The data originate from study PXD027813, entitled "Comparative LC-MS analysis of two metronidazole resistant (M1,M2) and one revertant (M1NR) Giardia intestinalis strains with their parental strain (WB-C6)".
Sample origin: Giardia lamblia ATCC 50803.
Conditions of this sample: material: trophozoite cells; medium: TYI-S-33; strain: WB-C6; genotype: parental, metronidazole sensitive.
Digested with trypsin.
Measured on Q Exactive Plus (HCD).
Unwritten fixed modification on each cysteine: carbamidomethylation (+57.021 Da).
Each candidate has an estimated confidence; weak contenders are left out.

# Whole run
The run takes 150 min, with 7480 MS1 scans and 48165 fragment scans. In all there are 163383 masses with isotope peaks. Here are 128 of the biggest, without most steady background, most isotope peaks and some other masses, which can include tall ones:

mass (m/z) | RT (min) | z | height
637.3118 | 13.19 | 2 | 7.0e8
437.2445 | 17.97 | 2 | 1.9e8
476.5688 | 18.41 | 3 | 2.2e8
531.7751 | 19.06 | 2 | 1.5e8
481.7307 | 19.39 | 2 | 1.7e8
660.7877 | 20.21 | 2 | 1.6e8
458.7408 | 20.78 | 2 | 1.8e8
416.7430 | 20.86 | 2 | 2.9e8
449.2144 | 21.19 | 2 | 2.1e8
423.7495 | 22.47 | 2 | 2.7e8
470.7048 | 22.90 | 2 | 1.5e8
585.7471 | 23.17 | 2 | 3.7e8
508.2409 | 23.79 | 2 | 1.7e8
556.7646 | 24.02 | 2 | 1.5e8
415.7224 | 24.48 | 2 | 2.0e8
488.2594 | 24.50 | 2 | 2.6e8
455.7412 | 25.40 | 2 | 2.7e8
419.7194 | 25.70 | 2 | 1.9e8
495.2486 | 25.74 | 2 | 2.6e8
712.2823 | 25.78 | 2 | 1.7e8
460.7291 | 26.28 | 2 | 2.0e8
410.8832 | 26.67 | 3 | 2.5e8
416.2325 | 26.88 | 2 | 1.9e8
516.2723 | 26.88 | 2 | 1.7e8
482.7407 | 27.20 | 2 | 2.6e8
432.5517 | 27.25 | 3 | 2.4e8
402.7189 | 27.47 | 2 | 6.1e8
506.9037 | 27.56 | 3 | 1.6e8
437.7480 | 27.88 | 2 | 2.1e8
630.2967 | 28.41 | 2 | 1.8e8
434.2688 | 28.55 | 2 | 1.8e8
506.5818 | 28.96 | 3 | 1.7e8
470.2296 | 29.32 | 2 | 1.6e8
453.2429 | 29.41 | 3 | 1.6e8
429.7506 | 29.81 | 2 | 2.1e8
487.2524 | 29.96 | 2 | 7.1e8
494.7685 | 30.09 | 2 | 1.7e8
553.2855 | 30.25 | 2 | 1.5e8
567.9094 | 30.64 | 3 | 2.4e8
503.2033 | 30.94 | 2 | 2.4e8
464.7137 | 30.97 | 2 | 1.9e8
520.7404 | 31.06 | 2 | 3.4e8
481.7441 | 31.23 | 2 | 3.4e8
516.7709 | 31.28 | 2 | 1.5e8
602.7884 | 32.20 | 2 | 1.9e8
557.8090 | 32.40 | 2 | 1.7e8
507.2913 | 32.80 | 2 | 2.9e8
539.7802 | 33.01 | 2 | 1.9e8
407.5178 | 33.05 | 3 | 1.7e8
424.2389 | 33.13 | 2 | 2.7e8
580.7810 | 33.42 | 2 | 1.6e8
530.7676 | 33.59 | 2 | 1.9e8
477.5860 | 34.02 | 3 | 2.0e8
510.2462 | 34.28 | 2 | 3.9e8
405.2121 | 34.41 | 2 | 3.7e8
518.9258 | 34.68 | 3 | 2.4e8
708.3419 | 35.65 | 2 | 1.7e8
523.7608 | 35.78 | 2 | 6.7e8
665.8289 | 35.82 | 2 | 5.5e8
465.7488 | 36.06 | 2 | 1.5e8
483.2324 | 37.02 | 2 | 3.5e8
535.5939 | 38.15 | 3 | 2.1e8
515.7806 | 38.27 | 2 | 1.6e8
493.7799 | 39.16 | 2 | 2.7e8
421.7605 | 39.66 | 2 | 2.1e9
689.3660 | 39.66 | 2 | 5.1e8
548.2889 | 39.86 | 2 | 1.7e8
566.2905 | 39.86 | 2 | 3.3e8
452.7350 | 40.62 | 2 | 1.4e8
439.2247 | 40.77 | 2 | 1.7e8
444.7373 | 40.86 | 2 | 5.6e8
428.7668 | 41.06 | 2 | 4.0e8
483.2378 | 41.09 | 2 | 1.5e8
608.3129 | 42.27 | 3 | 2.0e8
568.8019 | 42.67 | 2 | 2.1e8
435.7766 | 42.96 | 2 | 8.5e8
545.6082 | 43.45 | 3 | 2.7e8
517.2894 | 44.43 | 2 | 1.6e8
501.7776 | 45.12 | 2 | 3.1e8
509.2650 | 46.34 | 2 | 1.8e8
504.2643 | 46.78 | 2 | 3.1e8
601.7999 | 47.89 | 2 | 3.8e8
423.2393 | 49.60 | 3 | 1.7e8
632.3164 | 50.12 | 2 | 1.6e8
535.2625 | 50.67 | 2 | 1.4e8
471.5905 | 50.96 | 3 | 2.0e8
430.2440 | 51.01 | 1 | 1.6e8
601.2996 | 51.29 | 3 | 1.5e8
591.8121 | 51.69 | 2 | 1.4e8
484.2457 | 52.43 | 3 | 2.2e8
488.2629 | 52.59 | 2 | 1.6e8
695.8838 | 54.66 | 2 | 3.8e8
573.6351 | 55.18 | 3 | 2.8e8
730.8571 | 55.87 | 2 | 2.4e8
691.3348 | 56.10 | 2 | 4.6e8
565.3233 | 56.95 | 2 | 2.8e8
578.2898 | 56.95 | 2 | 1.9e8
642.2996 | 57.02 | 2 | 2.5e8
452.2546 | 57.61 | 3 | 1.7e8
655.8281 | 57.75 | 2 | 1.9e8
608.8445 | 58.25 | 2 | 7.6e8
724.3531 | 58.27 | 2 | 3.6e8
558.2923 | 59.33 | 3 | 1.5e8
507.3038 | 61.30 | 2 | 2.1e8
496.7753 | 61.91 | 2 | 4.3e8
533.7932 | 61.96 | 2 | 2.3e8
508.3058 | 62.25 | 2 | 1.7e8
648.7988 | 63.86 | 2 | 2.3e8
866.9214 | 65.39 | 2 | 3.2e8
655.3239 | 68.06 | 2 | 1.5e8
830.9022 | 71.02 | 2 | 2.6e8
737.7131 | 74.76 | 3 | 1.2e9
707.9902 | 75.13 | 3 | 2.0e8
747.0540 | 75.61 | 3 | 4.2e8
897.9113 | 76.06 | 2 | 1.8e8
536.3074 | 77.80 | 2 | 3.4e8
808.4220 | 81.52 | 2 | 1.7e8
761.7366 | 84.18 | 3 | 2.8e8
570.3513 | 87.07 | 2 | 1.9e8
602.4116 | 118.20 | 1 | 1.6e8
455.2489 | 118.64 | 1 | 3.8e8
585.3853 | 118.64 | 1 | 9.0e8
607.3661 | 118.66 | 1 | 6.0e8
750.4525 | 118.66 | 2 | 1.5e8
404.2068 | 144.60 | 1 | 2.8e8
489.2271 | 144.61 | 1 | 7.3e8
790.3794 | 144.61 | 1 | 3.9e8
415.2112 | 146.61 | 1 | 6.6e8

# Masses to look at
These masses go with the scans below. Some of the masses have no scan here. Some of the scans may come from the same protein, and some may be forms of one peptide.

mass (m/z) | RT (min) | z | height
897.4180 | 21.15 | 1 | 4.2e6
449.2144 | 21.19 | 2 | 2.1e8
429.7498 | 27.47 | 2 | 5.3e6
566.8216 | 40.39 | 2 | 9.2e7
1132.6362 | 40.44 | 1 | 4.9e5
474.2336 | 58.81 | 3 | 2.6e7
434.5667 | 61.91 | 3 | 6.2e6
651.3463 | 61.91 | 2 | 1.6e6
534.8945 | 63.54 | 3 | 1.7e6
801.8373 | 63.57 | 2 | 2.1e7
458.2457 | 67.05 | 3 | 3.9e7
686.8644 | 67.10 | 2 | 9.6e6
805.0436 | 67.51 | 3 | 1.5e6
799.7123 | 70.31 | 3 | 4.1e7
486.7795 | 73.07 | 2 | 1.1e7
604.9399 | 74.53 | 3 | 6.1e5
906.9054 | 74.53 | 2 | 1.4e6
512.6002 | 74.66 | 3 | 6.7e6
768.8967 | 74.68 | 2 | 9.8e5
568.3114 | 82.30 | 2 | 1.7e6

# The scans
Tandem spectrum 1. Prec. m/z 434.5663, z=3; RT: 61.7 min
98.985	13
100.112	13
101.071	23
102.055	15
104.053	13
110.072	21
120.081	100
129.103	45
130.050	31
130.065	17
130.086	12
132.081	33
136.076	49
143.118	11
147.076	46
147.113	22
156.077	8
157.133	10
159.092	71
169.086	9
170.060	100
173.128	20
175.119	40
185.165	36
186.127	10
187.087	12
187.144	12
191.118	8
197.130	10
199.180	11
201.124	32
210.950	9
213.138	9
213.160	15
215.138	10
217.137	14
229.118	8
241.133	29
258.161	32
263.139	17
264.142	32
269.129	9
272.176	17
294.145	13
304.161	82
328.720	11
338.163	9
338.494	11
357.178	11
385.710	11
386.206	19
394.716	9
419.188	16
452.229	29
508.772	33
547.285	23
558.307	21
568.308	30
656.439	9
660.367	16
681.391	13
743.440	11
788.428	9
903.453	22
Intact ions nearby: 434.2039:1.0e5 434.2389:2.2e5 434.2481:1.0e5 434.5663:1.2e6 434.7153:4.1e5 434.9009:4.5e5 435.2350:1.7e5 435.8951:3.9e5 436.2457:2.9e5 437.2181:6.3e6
Top candidate: WVLDQLKDER (99%)
From: Elongation factor 1-alpha (TEF1, Q08046)
Identified fragments:
304.161  y2
159.092  imm(W)
175.119  y1
508.772  y8++
258.161  a2
452.229  y7++
547.285  y4
101.071  imm(Q)
903.453  y7
558.307  y9++
386.206  y6-NH3++
660.367  y5
419.188  y3
102.055  imm(E)
357.178  LDQ internal
385.710  y6-H2O++
394.716  y6++
788.428  y6

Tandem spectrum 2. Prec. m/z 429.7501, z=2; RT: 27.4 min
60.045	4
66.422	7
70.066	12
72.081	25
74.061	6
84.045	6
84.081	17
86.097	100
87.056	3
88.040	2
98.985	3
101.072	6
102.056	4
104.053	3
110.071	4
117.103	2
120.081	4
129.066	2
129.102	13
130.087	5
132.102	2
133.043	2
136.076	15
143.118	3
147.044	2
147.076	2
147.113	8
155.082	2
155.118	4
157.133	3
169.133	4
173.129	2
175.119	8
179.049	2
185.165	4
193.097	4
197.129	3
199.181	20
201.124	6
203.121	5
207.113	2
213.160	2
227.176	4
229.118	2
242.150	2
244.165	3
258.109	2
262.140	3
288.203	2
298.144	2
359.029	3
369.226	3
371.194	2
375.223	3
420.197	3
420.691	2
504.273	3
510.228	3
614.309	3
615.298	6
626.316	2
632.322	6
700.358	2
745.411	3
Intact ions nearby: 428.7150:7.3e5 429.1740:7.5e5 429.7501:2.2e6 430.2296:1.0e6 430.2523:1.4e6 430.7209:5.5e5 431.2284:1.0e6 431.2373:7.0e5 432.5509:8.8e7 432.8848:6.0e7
Top candidate: IIQEIDK (95%)
From: a variant or close relative of Elongation factor 1-alpha (TEF1, Q08046)
Identified fragments:
86.097  imm(L/I)
199.181  a2
84.081  imm(K-NH3)
129.102  y1-H2O
147.113  y1
632.322  y5
84.045  imm(E-H2O)
101.072  imm(Q)
201.124  ID-CO internal
615.298  y5-NH3
130.087  y1-NH3
102.056  imm(E)
227.176  b2
745.411  y6
375.223  y3
504.273  y4
614.309  y5-H2O
262.140  y2
258.109  QE internal
88.040  imm(D)
371.194  IQE internal
242.150  IQ internal
229.118  ID internal

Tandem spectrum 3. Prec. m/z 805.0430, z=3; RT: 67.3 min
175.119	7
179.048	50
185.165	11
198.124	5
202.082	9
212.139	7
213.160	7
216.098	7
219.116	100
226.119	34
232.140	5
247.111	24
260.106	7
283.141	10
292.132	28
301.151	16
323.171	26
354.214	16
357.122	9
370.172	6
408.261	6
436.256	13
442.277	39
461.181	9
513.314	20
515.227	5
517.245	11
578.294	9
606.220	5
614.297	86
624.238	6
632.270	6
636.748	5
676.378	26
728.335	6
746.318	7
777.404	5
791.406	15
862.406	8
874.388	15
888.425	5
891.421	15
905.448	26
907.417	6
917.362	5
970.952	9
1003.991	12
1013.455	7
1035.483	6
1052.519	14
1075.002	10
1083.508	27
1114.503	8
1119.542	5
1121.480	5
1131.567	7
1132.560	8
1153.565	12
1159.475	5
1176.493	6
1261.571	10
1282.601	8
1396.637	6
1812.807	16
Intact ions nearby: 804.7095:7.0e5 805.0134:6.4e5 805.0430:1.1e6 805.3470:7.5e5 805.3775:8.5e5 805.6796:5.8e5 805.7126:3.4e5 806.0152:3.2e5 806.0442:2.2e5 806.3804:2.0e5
Top candidate: M(ox)VPQKPLCCETFNDYAPLGR picked at isotope +1 (99%)
From: a variant or close relative of Elongation factor 1-alpha (TEF1, Q08046)
Identified fragments:
219.116  a2
442.277  y4
226.119  PQ internal
1083.508  y18++
676.378  y6
905.448  y8
247.111  b2
513.314  y5
1812.807  y15
354.214  PQK internal
791.406  y7
1052.519  y9
1153.565  y10
1075.002  y18-NH3++
970.952  y16++
1282.601  y11
175.119  y1
1035.483  y9-NH3
232.140  y2
888.425  y8-NH3
198.124  PQ-CO internal

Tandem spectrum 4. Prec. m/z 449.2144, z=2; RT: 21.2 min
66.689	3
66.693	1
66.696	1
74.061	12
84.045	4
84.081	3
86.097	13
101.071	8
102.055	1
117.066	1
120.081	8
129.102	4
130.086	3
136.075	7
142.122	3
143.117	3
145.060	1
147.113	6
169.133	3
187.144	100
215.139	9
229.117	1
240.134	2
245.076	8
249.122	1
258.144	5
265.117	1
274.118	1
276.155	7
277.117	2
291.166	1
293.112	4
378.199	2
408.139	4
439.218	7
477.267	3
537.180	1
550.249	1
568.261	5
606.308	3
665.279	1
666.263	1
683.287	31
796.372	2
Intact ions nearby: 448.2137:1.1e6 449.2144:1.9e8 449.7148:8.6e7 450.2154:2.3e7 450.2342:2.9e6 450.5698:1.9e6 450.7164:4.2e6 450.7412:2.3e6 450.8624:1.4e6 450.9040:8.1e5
Top candidate: TIDEYEK (99%)
From: Elongation factor 1-alpha (TEF1, Q08046)
Identified fragments:
187.144  a2
683.287  y5
86.097  imm(L/I)
74.061  a1
215.139  b2
245.076  DE internal
439.218  y3
136.075  imm(Y)
276.155  y2
147.113  y1
568.261  y4
258.144  y2-H2O
84.045  imm(E-H2O)
293.112  EY internal
129.102  y1-H2O
408.139  DEY internal
84.081  imm(K-NH3)
130.086  y1-NH3
796.372  y6
666.263  y5-NH3
550.249  y4-H2O
102.055  imm(E)
537.180  DEYE internal
229.117  ID internal
265.117  EY-CO internal
665.279  y5-H2O

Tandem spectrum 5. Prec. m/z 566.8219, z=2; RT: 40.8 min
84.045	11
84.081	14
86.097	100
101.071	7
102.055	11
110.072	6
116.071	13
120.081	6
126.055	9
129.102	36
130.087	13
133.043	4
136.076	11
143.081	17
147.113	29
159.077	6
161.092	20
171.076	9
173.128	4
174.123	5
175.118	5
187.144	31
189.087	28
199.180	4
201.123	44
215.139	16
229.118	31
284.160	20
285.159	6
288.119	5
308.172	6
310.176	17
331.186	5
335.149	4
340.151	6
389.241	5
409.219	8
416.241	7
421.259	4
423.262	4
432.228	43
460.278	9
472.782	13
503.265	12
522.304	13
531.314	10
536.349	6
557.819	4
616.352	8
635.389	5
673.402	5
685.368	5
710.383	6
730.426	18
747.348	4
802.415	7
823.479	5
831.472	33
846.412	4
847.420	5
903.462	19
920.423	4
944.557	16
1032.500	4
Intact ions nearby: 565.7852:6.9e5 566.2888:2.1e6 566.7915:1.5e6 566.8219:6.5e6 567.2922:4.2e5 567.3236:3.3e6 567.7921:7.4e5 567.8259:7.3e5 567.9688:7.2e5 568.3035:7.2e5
Top candidate: STLTGHLIYK (99%)
From: Elongation factor 1-alpha (TEF1, Q08046)
Identified fragments:
86.097  imm(L/I)
129.102  y1-H2O
831.472  y7
187.144  TL-CO internal
147.113  y1
189.087  b2
161.092  a2
284.160  b3-H2O
730.426  y6
310.176  y2
944.557  y8
215.139  TL internal
84.081  imm(K-NH3)
472.782  y8++
130.087  y1-NH3
136.076  imm(Y)
171.076  b2-H2O
409.219  LTGH internal
416.241  y7++
536.349  y4
308.172  GHL internal
110.072  imm(H)
710.383  b7
159.077  TG internal
673.402  y5
421.259  GHLI internal
557.819  precursor-H2O++
423.262  y3

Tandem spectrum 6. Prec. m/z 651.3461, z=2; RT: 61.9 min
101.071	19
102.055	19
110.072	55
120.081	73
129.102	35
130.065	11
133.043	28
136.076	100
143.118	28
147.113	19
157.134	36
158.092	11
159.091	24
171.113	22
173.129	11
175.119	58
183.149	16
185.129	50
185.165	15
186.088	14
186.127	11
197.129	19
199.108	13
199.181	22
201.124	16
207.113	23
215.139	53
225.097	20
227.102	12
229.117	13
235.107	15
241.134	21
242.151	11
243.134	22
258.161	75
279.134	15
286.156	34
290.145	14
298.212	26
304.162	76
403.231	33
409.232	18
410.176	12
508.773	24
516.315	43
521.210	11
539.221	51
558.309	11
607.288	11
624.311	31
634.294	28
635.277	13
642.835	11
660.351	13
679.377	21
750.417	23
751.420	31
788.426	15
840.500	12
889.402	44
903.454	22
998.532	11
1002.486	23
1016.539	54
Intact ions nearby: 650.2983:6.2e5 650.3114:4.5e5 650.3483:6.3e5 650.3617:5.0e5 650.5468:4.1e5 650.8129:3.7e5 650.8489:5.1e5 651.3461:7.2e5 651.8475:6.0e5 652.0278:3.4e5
Same neutral mass as scan 1, in a different charge state and at about the same time. Shared peaks include that scan's y1, y2, y6, y7, y8++ and y9++.
Top candidate: WVLDQLKDER (99%)
From: Elongation factor 1-alpha (TEF1, Q08046)
Identified fragments:
304.162  y2
258.161  a2
175.119  y1
1016.539  y8
286.156  b2
624.311  b5-H2O
159.091  imm(W)
508.773  y8++
903.454  y7
102.055  imm(E)
101.071  imm(Q)
788.426  y6
642.835  precursor-NH3++
558.309  y9++
998.532  b8
158.092  y1-NH3

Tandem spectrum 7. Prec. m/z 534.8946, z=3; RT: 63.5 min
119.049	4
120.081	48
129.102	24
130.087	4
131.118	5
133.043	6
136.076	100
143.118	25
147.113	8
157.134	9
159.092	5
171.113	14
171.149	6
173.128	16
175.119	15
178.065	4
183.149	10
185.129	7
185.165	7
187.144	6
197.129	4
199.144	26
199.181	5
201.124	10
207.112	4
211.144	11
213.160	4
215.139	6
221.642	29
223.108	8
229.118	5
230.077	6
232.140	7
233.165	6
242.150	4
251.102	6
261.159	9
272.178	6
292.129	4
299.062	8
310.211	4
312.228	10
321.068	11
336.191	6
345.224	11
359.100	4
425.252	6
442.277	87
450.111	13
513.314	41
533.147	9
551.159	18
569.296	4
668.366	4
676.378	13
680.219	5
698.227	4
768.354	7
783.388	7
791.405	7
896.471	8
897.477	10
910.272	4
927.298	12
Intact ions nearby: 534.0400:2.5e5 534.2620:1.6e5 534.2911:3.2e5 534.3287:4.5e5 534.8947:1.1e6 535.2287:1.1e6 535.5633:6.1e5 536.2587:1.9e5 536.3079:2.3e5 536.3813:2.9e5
Top candidate: CCETFNDYAPLGR (99%)
From: a variant or close relative of Elongation factor 1-alpha (TEF1, Q08046)
Identified fragments:
136.076  imm(Y)
442.277  y4
120.081  imm(F)
513.314  y5
221.642  y4++
143.118  LG-CO internal
551.159  b4
175.119  y1
171.113  LG internal
676.378  y6
450.111  b3
927.298  b7
321.068  b2
345.224  y3
211.144  PL internal
183.149  PL-CO internal
533.147  b4-H2O
791.405  y7
232.140  y2
133.043  a1
230.077  ND internal
425.252  y4-NH3
680.219  b5-H2O
910.272  b7-NH3
698.227  b5

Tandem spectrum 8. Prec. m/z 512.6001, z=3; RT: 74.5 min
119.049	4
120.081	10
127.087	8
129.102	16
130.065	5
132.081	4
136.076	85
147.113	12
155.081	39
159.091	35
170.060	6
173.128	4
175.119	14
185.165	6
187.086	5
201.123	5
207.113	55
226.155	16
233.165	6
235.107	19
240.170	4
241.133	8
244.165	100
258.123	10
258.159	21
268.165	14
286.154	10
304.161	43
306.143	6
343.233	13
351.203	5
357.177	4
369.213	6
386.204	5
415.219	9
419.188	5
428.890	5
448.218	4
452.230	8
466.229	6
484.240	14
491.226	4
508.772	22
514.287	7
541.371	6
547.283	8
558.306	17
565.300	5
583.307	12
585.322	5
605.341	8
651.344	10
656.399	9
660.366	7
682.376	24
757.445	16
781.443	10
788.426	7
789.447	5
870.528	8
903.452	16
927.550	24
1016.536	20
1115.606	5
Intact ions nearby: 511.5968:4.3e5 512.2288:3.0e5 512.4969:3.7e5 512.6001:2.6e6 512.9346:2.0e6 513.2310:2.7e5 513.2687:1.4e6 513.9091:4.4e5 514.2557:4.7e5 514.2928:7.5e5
Compared with scan 6, the neutral mass is about 234.10 Da heavier. Recurring here: that scan's y1, y2, y6, y7, y8, y8++ and y9++.
Top candidate: YAWVLDQLKDER (99%)
From: Elongation factor 1-alpha (TEF1, Q08046)
Identified fragments:
136.076  imm(Y)
207.113  a2
304.161  y2
159.091  imm(W)
508.772  y8++
1016.536  y8
235.107  b2
558.306  y9++
903.452  y7
175.119  y1
258.123  AW internal
286.154  y2-H2O
651.344  y10++
452.230  y7++
547.283  y4
788.426  y6
660.366  y5
419.188  y3
1115.606  y9
386.204  y6-NH3++
357.177  LDQ internal

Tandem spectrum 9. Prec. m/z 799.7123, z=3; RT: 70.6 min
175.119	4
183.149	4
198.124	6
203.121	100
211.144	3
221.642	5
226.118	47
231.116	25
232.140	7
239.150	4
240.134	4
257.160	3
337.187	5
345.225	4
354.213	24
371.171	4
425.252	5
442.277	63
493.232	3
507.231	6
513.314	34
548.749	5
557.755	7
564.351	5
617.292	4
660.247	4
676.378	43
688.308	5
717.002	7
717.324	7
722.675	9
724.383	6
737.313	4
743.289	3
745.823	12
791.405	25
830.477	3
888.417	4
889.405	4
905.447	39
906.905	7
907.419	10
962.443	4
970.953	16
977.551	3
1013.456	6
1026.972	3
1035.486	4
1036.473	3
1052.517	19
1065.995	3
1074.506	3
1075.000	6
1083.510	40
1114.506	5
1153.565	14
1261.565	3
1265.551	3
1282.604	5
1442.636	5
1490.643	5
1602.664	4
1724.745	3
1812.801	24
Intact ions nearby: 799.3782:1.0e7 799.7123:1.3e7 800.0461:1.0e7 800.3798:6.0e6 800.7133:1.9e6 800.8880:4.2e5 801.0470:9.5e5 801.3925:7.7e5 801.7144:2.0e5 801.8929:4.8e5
Top candidate: MVPQKPLCCETFNDYAPLGR picked at isotope +1 (99%)
From: a variant or close relative of Elongation factor 1-alpha (TEF1, Q08046)
Identified fragments:
203.121  a2
442.277  y4
226.118  PQ internal
676.378  y6
1083.510  y18++
905.447  y8
513.314  y5
791.405  y7
231.116  b2
1812.801  y15
354.213  PQK internal
1052.517  y9
970.953  y16++
1153.565  y10
722.675  y18+++
906.905  y15++
232.140  y2
1075.000  y18-NH3++
724.383  PQKPLC internal
198.124  PQ-CO internal
221.642  y4++
1442.636  y12
564.351  PQKPL internal
1282.604  y11
425.252  y4-NH3
175.119  y1
962.443  y16-NH3++
1035.486  y9-NH3
371.171  PLC internal
660.247  PLCCE internal
183.149  PL-CO internal
888.417  y8-NH3
1602.664  y13
345.225  y3
257.160  y5++
1074.506  y18-H2O++
211.144  PL internal

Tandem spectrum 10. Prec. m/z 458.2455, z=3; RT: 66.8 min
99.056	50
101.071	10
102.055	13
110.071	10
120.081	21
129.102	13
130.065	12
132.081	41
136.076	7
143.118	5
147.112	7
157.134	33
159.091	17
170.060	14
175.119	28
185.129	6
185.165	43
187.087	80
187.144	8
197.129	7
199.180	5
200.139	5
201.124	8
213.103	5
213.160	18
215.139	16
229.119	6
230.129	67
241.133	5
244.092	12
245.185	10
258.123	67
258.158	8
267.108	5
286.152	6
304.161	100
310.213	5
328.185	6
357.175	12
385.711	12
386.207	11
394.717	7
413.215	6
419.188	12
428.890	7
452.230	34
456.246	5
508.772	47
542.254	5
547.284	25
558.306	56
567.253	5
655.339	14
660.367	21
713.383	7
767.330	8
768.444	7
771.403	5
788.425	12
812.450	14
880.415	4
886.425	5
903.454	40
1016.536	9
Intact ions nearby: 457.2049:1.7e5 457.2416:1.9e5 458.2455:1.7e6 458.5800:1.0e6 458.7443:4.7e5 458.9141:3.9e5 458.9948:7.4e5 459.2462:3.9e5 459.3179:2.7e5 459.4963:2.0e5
Compared with scan 6, this peptide measures about 71.04 Da heavier. The peaks in common include that scan's y1, y2, y6, y7, y8, y8++ and y9++.
Top candidate: AWVLDQLKDER (99%)
From: Elongation factor 1-alpha (TEF1, Q08046)
Identified fragments:
304.161  y2
230.129  a2
258.123  b2
558.306  y9++
508.772  y8++
185.165  VL-CO internal
903.454  y7
452.230  y7++
175.119  y1
547.284  y4
660.367  y5
213.160  VL internal
159.091  imm(W)
102.055  imm(E)
419.188  y3
357.175  LDQ internal
788.425  y6
244.092  DQ internal
385.711  y6-H2O++
386.207  y6-NH3++
101.071  imm(Q)
1016.536  y8
201.124  LD-CO internal
394.717  y6++
286.152  y2-H2O
328.185  VLD internal
229.119  LD internal
771.403  y6-NH3
886.425  y7-NH3
456.246  VLDQ internal

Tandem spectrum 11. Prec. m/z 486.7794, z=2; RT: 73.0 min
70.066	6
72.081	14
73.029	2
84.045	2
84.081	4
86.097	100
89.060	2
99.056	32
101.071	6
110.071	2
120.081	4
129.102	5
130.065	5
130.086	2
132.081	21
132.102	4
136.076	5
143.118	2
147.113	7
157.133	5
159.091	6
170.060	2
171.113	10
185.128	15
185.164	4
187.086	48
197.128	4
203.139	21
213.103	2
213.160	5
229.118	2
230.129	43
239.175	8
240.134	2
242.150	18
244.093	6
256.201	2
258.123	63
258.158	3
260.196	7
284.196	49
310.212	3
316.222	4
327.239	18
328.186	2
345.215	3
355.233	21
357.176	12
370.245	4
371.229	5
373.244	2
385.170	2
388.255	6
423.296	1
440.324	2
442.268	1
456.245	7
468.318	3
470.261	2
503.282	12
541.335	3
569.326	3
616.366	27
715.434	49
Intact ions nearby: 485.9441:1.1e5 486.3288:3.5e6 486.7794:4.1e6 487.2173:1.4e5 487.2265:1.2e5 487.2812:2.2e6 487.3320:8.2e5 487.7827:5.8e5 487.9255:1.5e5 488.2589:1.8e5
Compared with scan 10, this peptide measures about 400.17 Da lighter. Shared peaks include that scan's b2. Shifted by that mass: scan 10's y4 to 147.113 (y1 here), y5 to 260.196 (y2 here), y6 to 388.255 (y3 here), y7 to 503.282 (y4 here), y8 to 616.366 (y5 here).
Top candidate: AWVLDQLK (99%)
From: Elongation factor 1-alpha (TEF1, Q08046)
Identified fragments:
86.097  imm(L/I)
258.123  b2
715.434  y6
230.129  a2
616.366  y5
242.150  QL internal
72.081  imm(V)
503.282  y4
357.176  LDQ internal
260.196  y2
147.113  y1
456.245  VLDQ internal
159.091  imm(W)
101.071  imm(Q)
244.093  DQ internal
388.255  y3
213.160  VL internal
129.102  y1-H2O
371.229  y3-NH3
370.245  y3-H2O
185.164  VL-CO internal
84.081  imm(K-NH3)
130.086  y1-NH3
84.045  imm(Q-NH3)
470.261  LDQL internal
328.186  VLD internal
229.118  LD internal

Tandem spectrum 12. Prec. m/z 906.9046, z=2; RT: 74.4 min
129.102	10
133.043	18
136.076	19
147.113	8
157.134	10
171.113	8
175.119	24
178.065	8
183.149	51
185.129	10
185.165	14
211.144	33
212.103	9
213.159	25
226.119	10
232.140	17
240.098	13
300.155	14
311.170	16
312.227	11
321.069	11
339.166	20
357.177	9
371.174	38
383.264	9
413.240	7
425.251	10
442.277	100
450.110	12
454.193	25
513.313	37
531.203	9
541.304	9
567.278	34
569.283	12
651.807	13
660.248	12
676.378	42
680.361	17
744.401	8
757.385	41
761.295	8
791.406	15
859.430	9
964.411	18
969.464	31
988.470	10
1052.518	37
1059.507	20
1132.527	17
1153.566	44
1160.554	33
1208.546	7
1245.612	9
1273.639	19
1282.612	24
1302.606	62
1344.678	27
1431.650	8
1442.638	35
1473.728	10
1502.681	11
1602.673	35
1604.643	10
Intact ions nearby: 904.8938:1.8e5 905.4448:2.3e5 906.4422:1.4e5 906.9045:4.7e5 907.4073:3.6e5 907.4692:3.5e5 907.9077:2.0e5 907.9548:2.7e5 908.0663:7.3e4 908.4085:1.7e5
Relative to scan 7, the neutral mass is about 210.13 Da heavier. Shared peaks include that scan's y1, y2, y4, y5, y6 and y7. Moved by the same mass: that scan's b2 to 531.203 (b4 here), b3 to 660.248 (b5 here), b4 to 761.295 (b6 here).
Top candidate: PLCCETFNDYAPLGR (99%)
From: a variant or close relative of Elongation factor 1-alpha (TEF1, Q08046)
Identified fragments:
442.277  y4
183.149  a2
1153.566  y10
676.378  y6
371.174  b3
1052.518  y9
513.313  y5
1602.673  y13
1442.638  y12
211.144  b2
175.119  y1
1282.612  y11
136.076  imm(Y)
133.043  imm(C(cam))
232.140  y2
791.406  y7
450.110  CCE internal
660.248  b5
321.069  CC internal
425.251  y4-NH3
531.203  b4
761.295  b6
171.113  LG internal

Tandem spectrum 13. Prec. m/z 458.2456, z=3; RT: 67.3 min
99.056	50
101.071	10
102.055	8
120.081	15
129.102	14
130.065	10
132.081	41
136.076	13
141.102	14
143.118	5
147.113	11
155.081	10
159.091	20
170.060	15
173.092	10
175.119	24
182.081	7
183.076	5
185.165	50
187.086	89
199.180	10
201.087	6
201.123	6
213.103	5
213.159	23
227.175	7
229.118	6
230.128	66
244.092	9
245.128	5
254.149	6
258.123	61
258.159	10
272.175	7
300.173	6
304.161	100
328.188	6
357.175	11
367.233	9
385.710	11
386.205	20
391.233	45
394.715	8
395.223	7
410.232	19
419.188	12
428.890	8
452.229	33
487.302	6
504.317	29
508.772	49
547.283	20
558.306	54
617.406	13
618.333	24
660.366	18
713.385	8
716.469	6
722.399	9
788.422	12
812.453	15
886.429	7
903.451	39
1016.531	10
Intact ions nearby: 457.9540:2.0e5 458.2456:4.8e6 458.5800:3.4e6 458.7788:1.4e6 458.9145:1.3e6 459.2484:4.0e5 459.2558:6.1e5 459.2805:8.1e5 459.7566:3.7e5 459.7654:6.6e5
The same precursor as scan 10. The peaks in common include scan 10's y5, y6, y6++, y7, y7++, y8, y8++ and y9++.
Top candidate: AWVLDQLKDER (99%)
From: Elongation factor 1-alpha (TEF1, Q08046)
Identified fragments:
304.161  y2
230.128  a2
258.123  b2
558.306  y9++
185.165  VL-CO internal
508.772  y8++
903.451  y7
452.229  y7++
175.119  y1
213.159  VL internal
386.205  y6-NH3++
547.283  y4
159.091  imm(W)
660.366  y5
788.422  y6
419.188  y3
357.175  LDQ internal
385.710  y6-H2O++
101.071  imm(Q)
1016.531  y8
244.092  DQ internal
102.055  imm(E)
394.715  y6++
886.429  y7-NH3
201.123  LD-CO internal
229.118  LD internal
328.188  VLD internal

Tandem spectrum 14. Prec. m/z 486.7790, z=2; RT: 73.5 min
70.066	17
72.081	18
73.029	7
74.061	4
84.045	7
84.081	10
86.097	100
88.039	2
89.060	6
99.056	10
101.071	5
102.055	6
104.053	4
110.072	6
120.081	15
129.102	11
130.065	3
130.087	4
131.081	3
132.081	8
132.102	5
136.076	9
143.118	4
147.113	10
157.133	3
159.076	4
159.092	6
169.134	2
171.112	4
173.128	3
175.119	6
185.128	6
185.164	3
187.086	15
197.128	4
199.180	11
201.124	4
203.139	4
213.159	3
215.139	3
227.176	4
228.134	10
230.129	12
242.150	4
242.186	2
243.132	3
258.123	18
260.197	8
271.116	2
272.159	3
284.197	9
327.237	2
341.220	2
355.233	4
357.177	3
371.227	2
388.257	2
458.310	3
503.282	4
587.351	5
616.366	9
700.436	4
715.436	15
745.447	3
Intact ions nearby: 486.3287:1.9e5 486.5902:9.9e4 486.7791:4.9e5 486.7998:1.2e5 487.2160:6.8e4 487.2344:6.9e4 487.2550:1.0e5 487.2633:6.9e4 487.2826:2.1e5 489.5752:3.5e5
Same precursor as scan 11. Shared peaks include that scan's b2, y1, y2, y3, y4, y5 and y6.
Top candidate: AWVLDQLK (99%)
From: Elongation factor 1-alpha (TEF1, Q08046)
Identified fragments:
86.097  imm(L/I)
258.123  b2
72.081  imm(V)
715.436  y6
230.129  a2
129.102  y1-H2O
84.081  imm(K-NH3)
147.113  y1
616.366  y5
260.197  y2
84.045  imm(Q-NH3)
159.092  imm(W)
101.071  imm(Q)
130.087  y1-NH3
242.150  QL internal
503.282  y4
357.177  LDQ internal
185.164  VL-CO internal
213.159  VL internal
371.227  y3-NH3
88.039  imm(D)
388.257  y3
242.186  y2-H2O

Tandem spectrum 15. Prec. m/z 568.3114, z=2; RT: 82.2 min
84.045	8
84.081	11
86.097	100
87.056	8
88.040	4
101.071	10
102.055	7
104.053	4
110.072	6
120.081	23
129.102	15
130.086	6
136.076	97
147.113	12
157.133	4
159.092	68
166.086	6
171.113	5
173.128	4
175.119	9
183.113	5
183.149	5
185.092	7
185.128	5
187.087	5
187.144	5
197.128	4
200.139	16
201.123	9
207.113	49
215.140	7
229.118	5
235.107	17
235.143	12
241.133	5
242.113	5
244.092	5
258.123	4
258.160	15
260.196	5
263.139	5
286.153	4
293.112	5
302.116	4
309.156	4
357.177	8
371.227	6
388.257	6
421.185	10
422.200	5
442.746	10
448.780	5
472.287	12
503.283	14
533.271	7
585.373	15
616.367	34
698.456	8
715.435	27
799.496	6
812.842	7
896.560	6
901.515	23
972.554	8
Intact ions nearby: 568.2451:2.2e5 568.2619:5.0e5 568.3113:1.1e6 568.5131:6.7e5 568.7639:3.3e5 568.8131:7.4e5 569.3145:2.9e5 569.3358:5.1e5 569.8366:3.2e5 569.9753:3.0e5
Relative to scan 11, the neutral mass is about 163.06 Da heavier. Recurring here: that scan's y1, y2, y3, y4, y5 and y6. Shifted by that mass: scan 11's b2 to 421.185 (b3 here).
Top candidate: YAWVLDQLK (99%)
From: Elongation factor 1-alpha (TEF1, Q08046)
Identified fragments:
86.097  imm(L/I)
136.076  imm(Y)
159.092  imm(W)
207.113  a2
616.367  y5
715.435  y6
901.515  y7
235.107  b2
129.102  y1-H2O
258.160  WV-CO internal
503.283  y4
147.113  y1
84.081  imm(K-NH3)
421.185  b3
101.071  imm(Q)
442.746  y7-NH3++
201.123  LD-CO internal
84.045  imm(Q-NH3)
357.177  LDQ internal
972.554  y8
388.257  y3
130.086  y1-NH3
371.227  y3-NH3
260.196  y2
229.118  LD internal
244.092  DQ internal
258.123  AW internal
286.153  WV internal
88.040  imm(D)

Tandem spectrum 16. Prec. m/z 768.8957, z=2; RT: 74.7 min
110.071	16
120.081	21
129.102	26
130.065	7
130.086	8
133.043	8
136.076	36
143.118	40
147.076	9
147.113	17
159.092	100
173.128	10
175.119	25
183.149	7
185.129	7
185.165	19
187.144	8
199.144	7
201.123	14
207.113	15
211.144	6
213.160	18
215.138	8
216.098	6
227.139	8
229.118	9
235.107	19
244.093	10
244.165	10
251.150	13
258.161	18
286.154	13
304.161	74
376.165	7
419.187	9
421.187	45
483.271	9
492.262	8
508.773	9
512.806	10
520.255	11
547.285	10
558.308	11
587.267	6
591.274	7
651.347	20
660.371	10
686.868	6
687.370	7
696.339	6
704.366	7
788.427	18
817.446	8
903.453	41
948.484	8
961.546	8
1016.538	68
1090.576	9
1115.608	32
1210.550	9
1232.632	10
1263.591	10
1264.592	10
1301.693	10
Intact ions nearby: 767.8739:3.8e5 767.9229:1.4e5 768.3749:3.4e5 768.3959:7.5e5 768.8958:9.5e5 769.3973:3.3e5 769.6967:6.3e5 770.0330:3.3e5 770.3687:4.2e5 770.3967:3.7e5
Top candidate: YAWVLDQLKDER picked at isotope +1 (99%)
From: Elongation factor 1-alpha (TEF1, Q08046)
Identified fragments:
159.092  imm(W)
304.161  y2
1016.538  y8
421.187  b3
903.453  y7
136.076  imm(Y)
1115.608  y9
175.119  y1
651.347  y10++
185.165  VL-CO internal
235.107  b2
788.427  y6
213.160  VL internal
207.113  a2
201.123  LD-CO internal
286.154  y2-H2O
520.255  b4
558.308  y9++
244.093  DQ internal
1301.693  y10
547.285  y4
1232.632  b10
660.371  y5
508.773  y8++
229.118  LD internal
419.187  y3
492.262  a4
687.370  y11++ isotope
686.868  y11++
216.098  DQ-CO internal

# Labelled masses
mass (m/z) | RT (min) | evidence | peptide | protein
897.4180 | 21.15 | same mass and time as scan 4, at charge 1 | TIDEYEK | TEF1
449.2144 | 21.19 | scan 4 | TIDEYEK | TEF1
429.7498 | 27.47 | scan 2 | IIQEIDK | a variant or close relative of TEF1
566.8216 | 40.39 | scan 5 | STLTGHLIYK | TEF1
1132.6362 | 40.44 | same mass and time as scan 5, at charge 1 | STLTGHLIYK | TEF1
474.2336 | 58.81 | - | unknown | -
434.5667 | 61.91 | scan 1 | WVLDQLKDER | TEF1
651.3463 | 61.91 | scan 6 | WVLDQLKDER | TEF1
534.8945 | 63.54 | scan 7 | CCETFNDYAPLGR | a variant or close relative of TEF1
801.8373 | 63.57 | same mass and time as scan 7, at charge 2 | CCETFNDYAPLGR | a variant or close relative of TEF1
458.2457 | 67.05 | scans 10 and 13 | AWVLDQLKDER | TEF1
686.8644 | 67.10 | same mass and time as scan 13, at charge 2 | AWVLDQLKDER | TEF1
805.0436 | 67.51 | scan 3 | M(ox)VPQKPLCCETFNDYAPLGR picked at isotope +1 | a variant or close relative of TEF1
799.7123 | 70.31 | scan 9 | MVPQKPLCCETFNDYAPLGR picked at isotope +1 | a variant or close relative of TEF1
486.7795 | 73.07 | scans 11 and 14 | AWVLDQLK | TEF1
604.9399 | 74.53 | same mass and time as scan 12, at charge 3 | PLCCETFNDYAPLGR | a variant or close relative of TEF1
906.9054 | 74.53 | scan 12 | PLCCETFNDYAPLGR | a variant or close relative of TEF1
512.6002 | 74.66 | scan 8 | YAWVLDQLKDER | TEF1
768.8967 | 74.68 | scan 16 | YAWVLDQLKDER picked at isotope +1 | TEF1
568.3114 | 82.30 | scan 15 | YAWVLDQLK | TEF1

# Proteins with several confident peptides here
- Scans 1, 2, 3, 4, 5, 6, 7, 8, 9, 10, 11, 12, 13, 14, 15 and 16: 11 peptides of Elongation factor 1-alpha (TEF1, Q08046) or of its close relatives.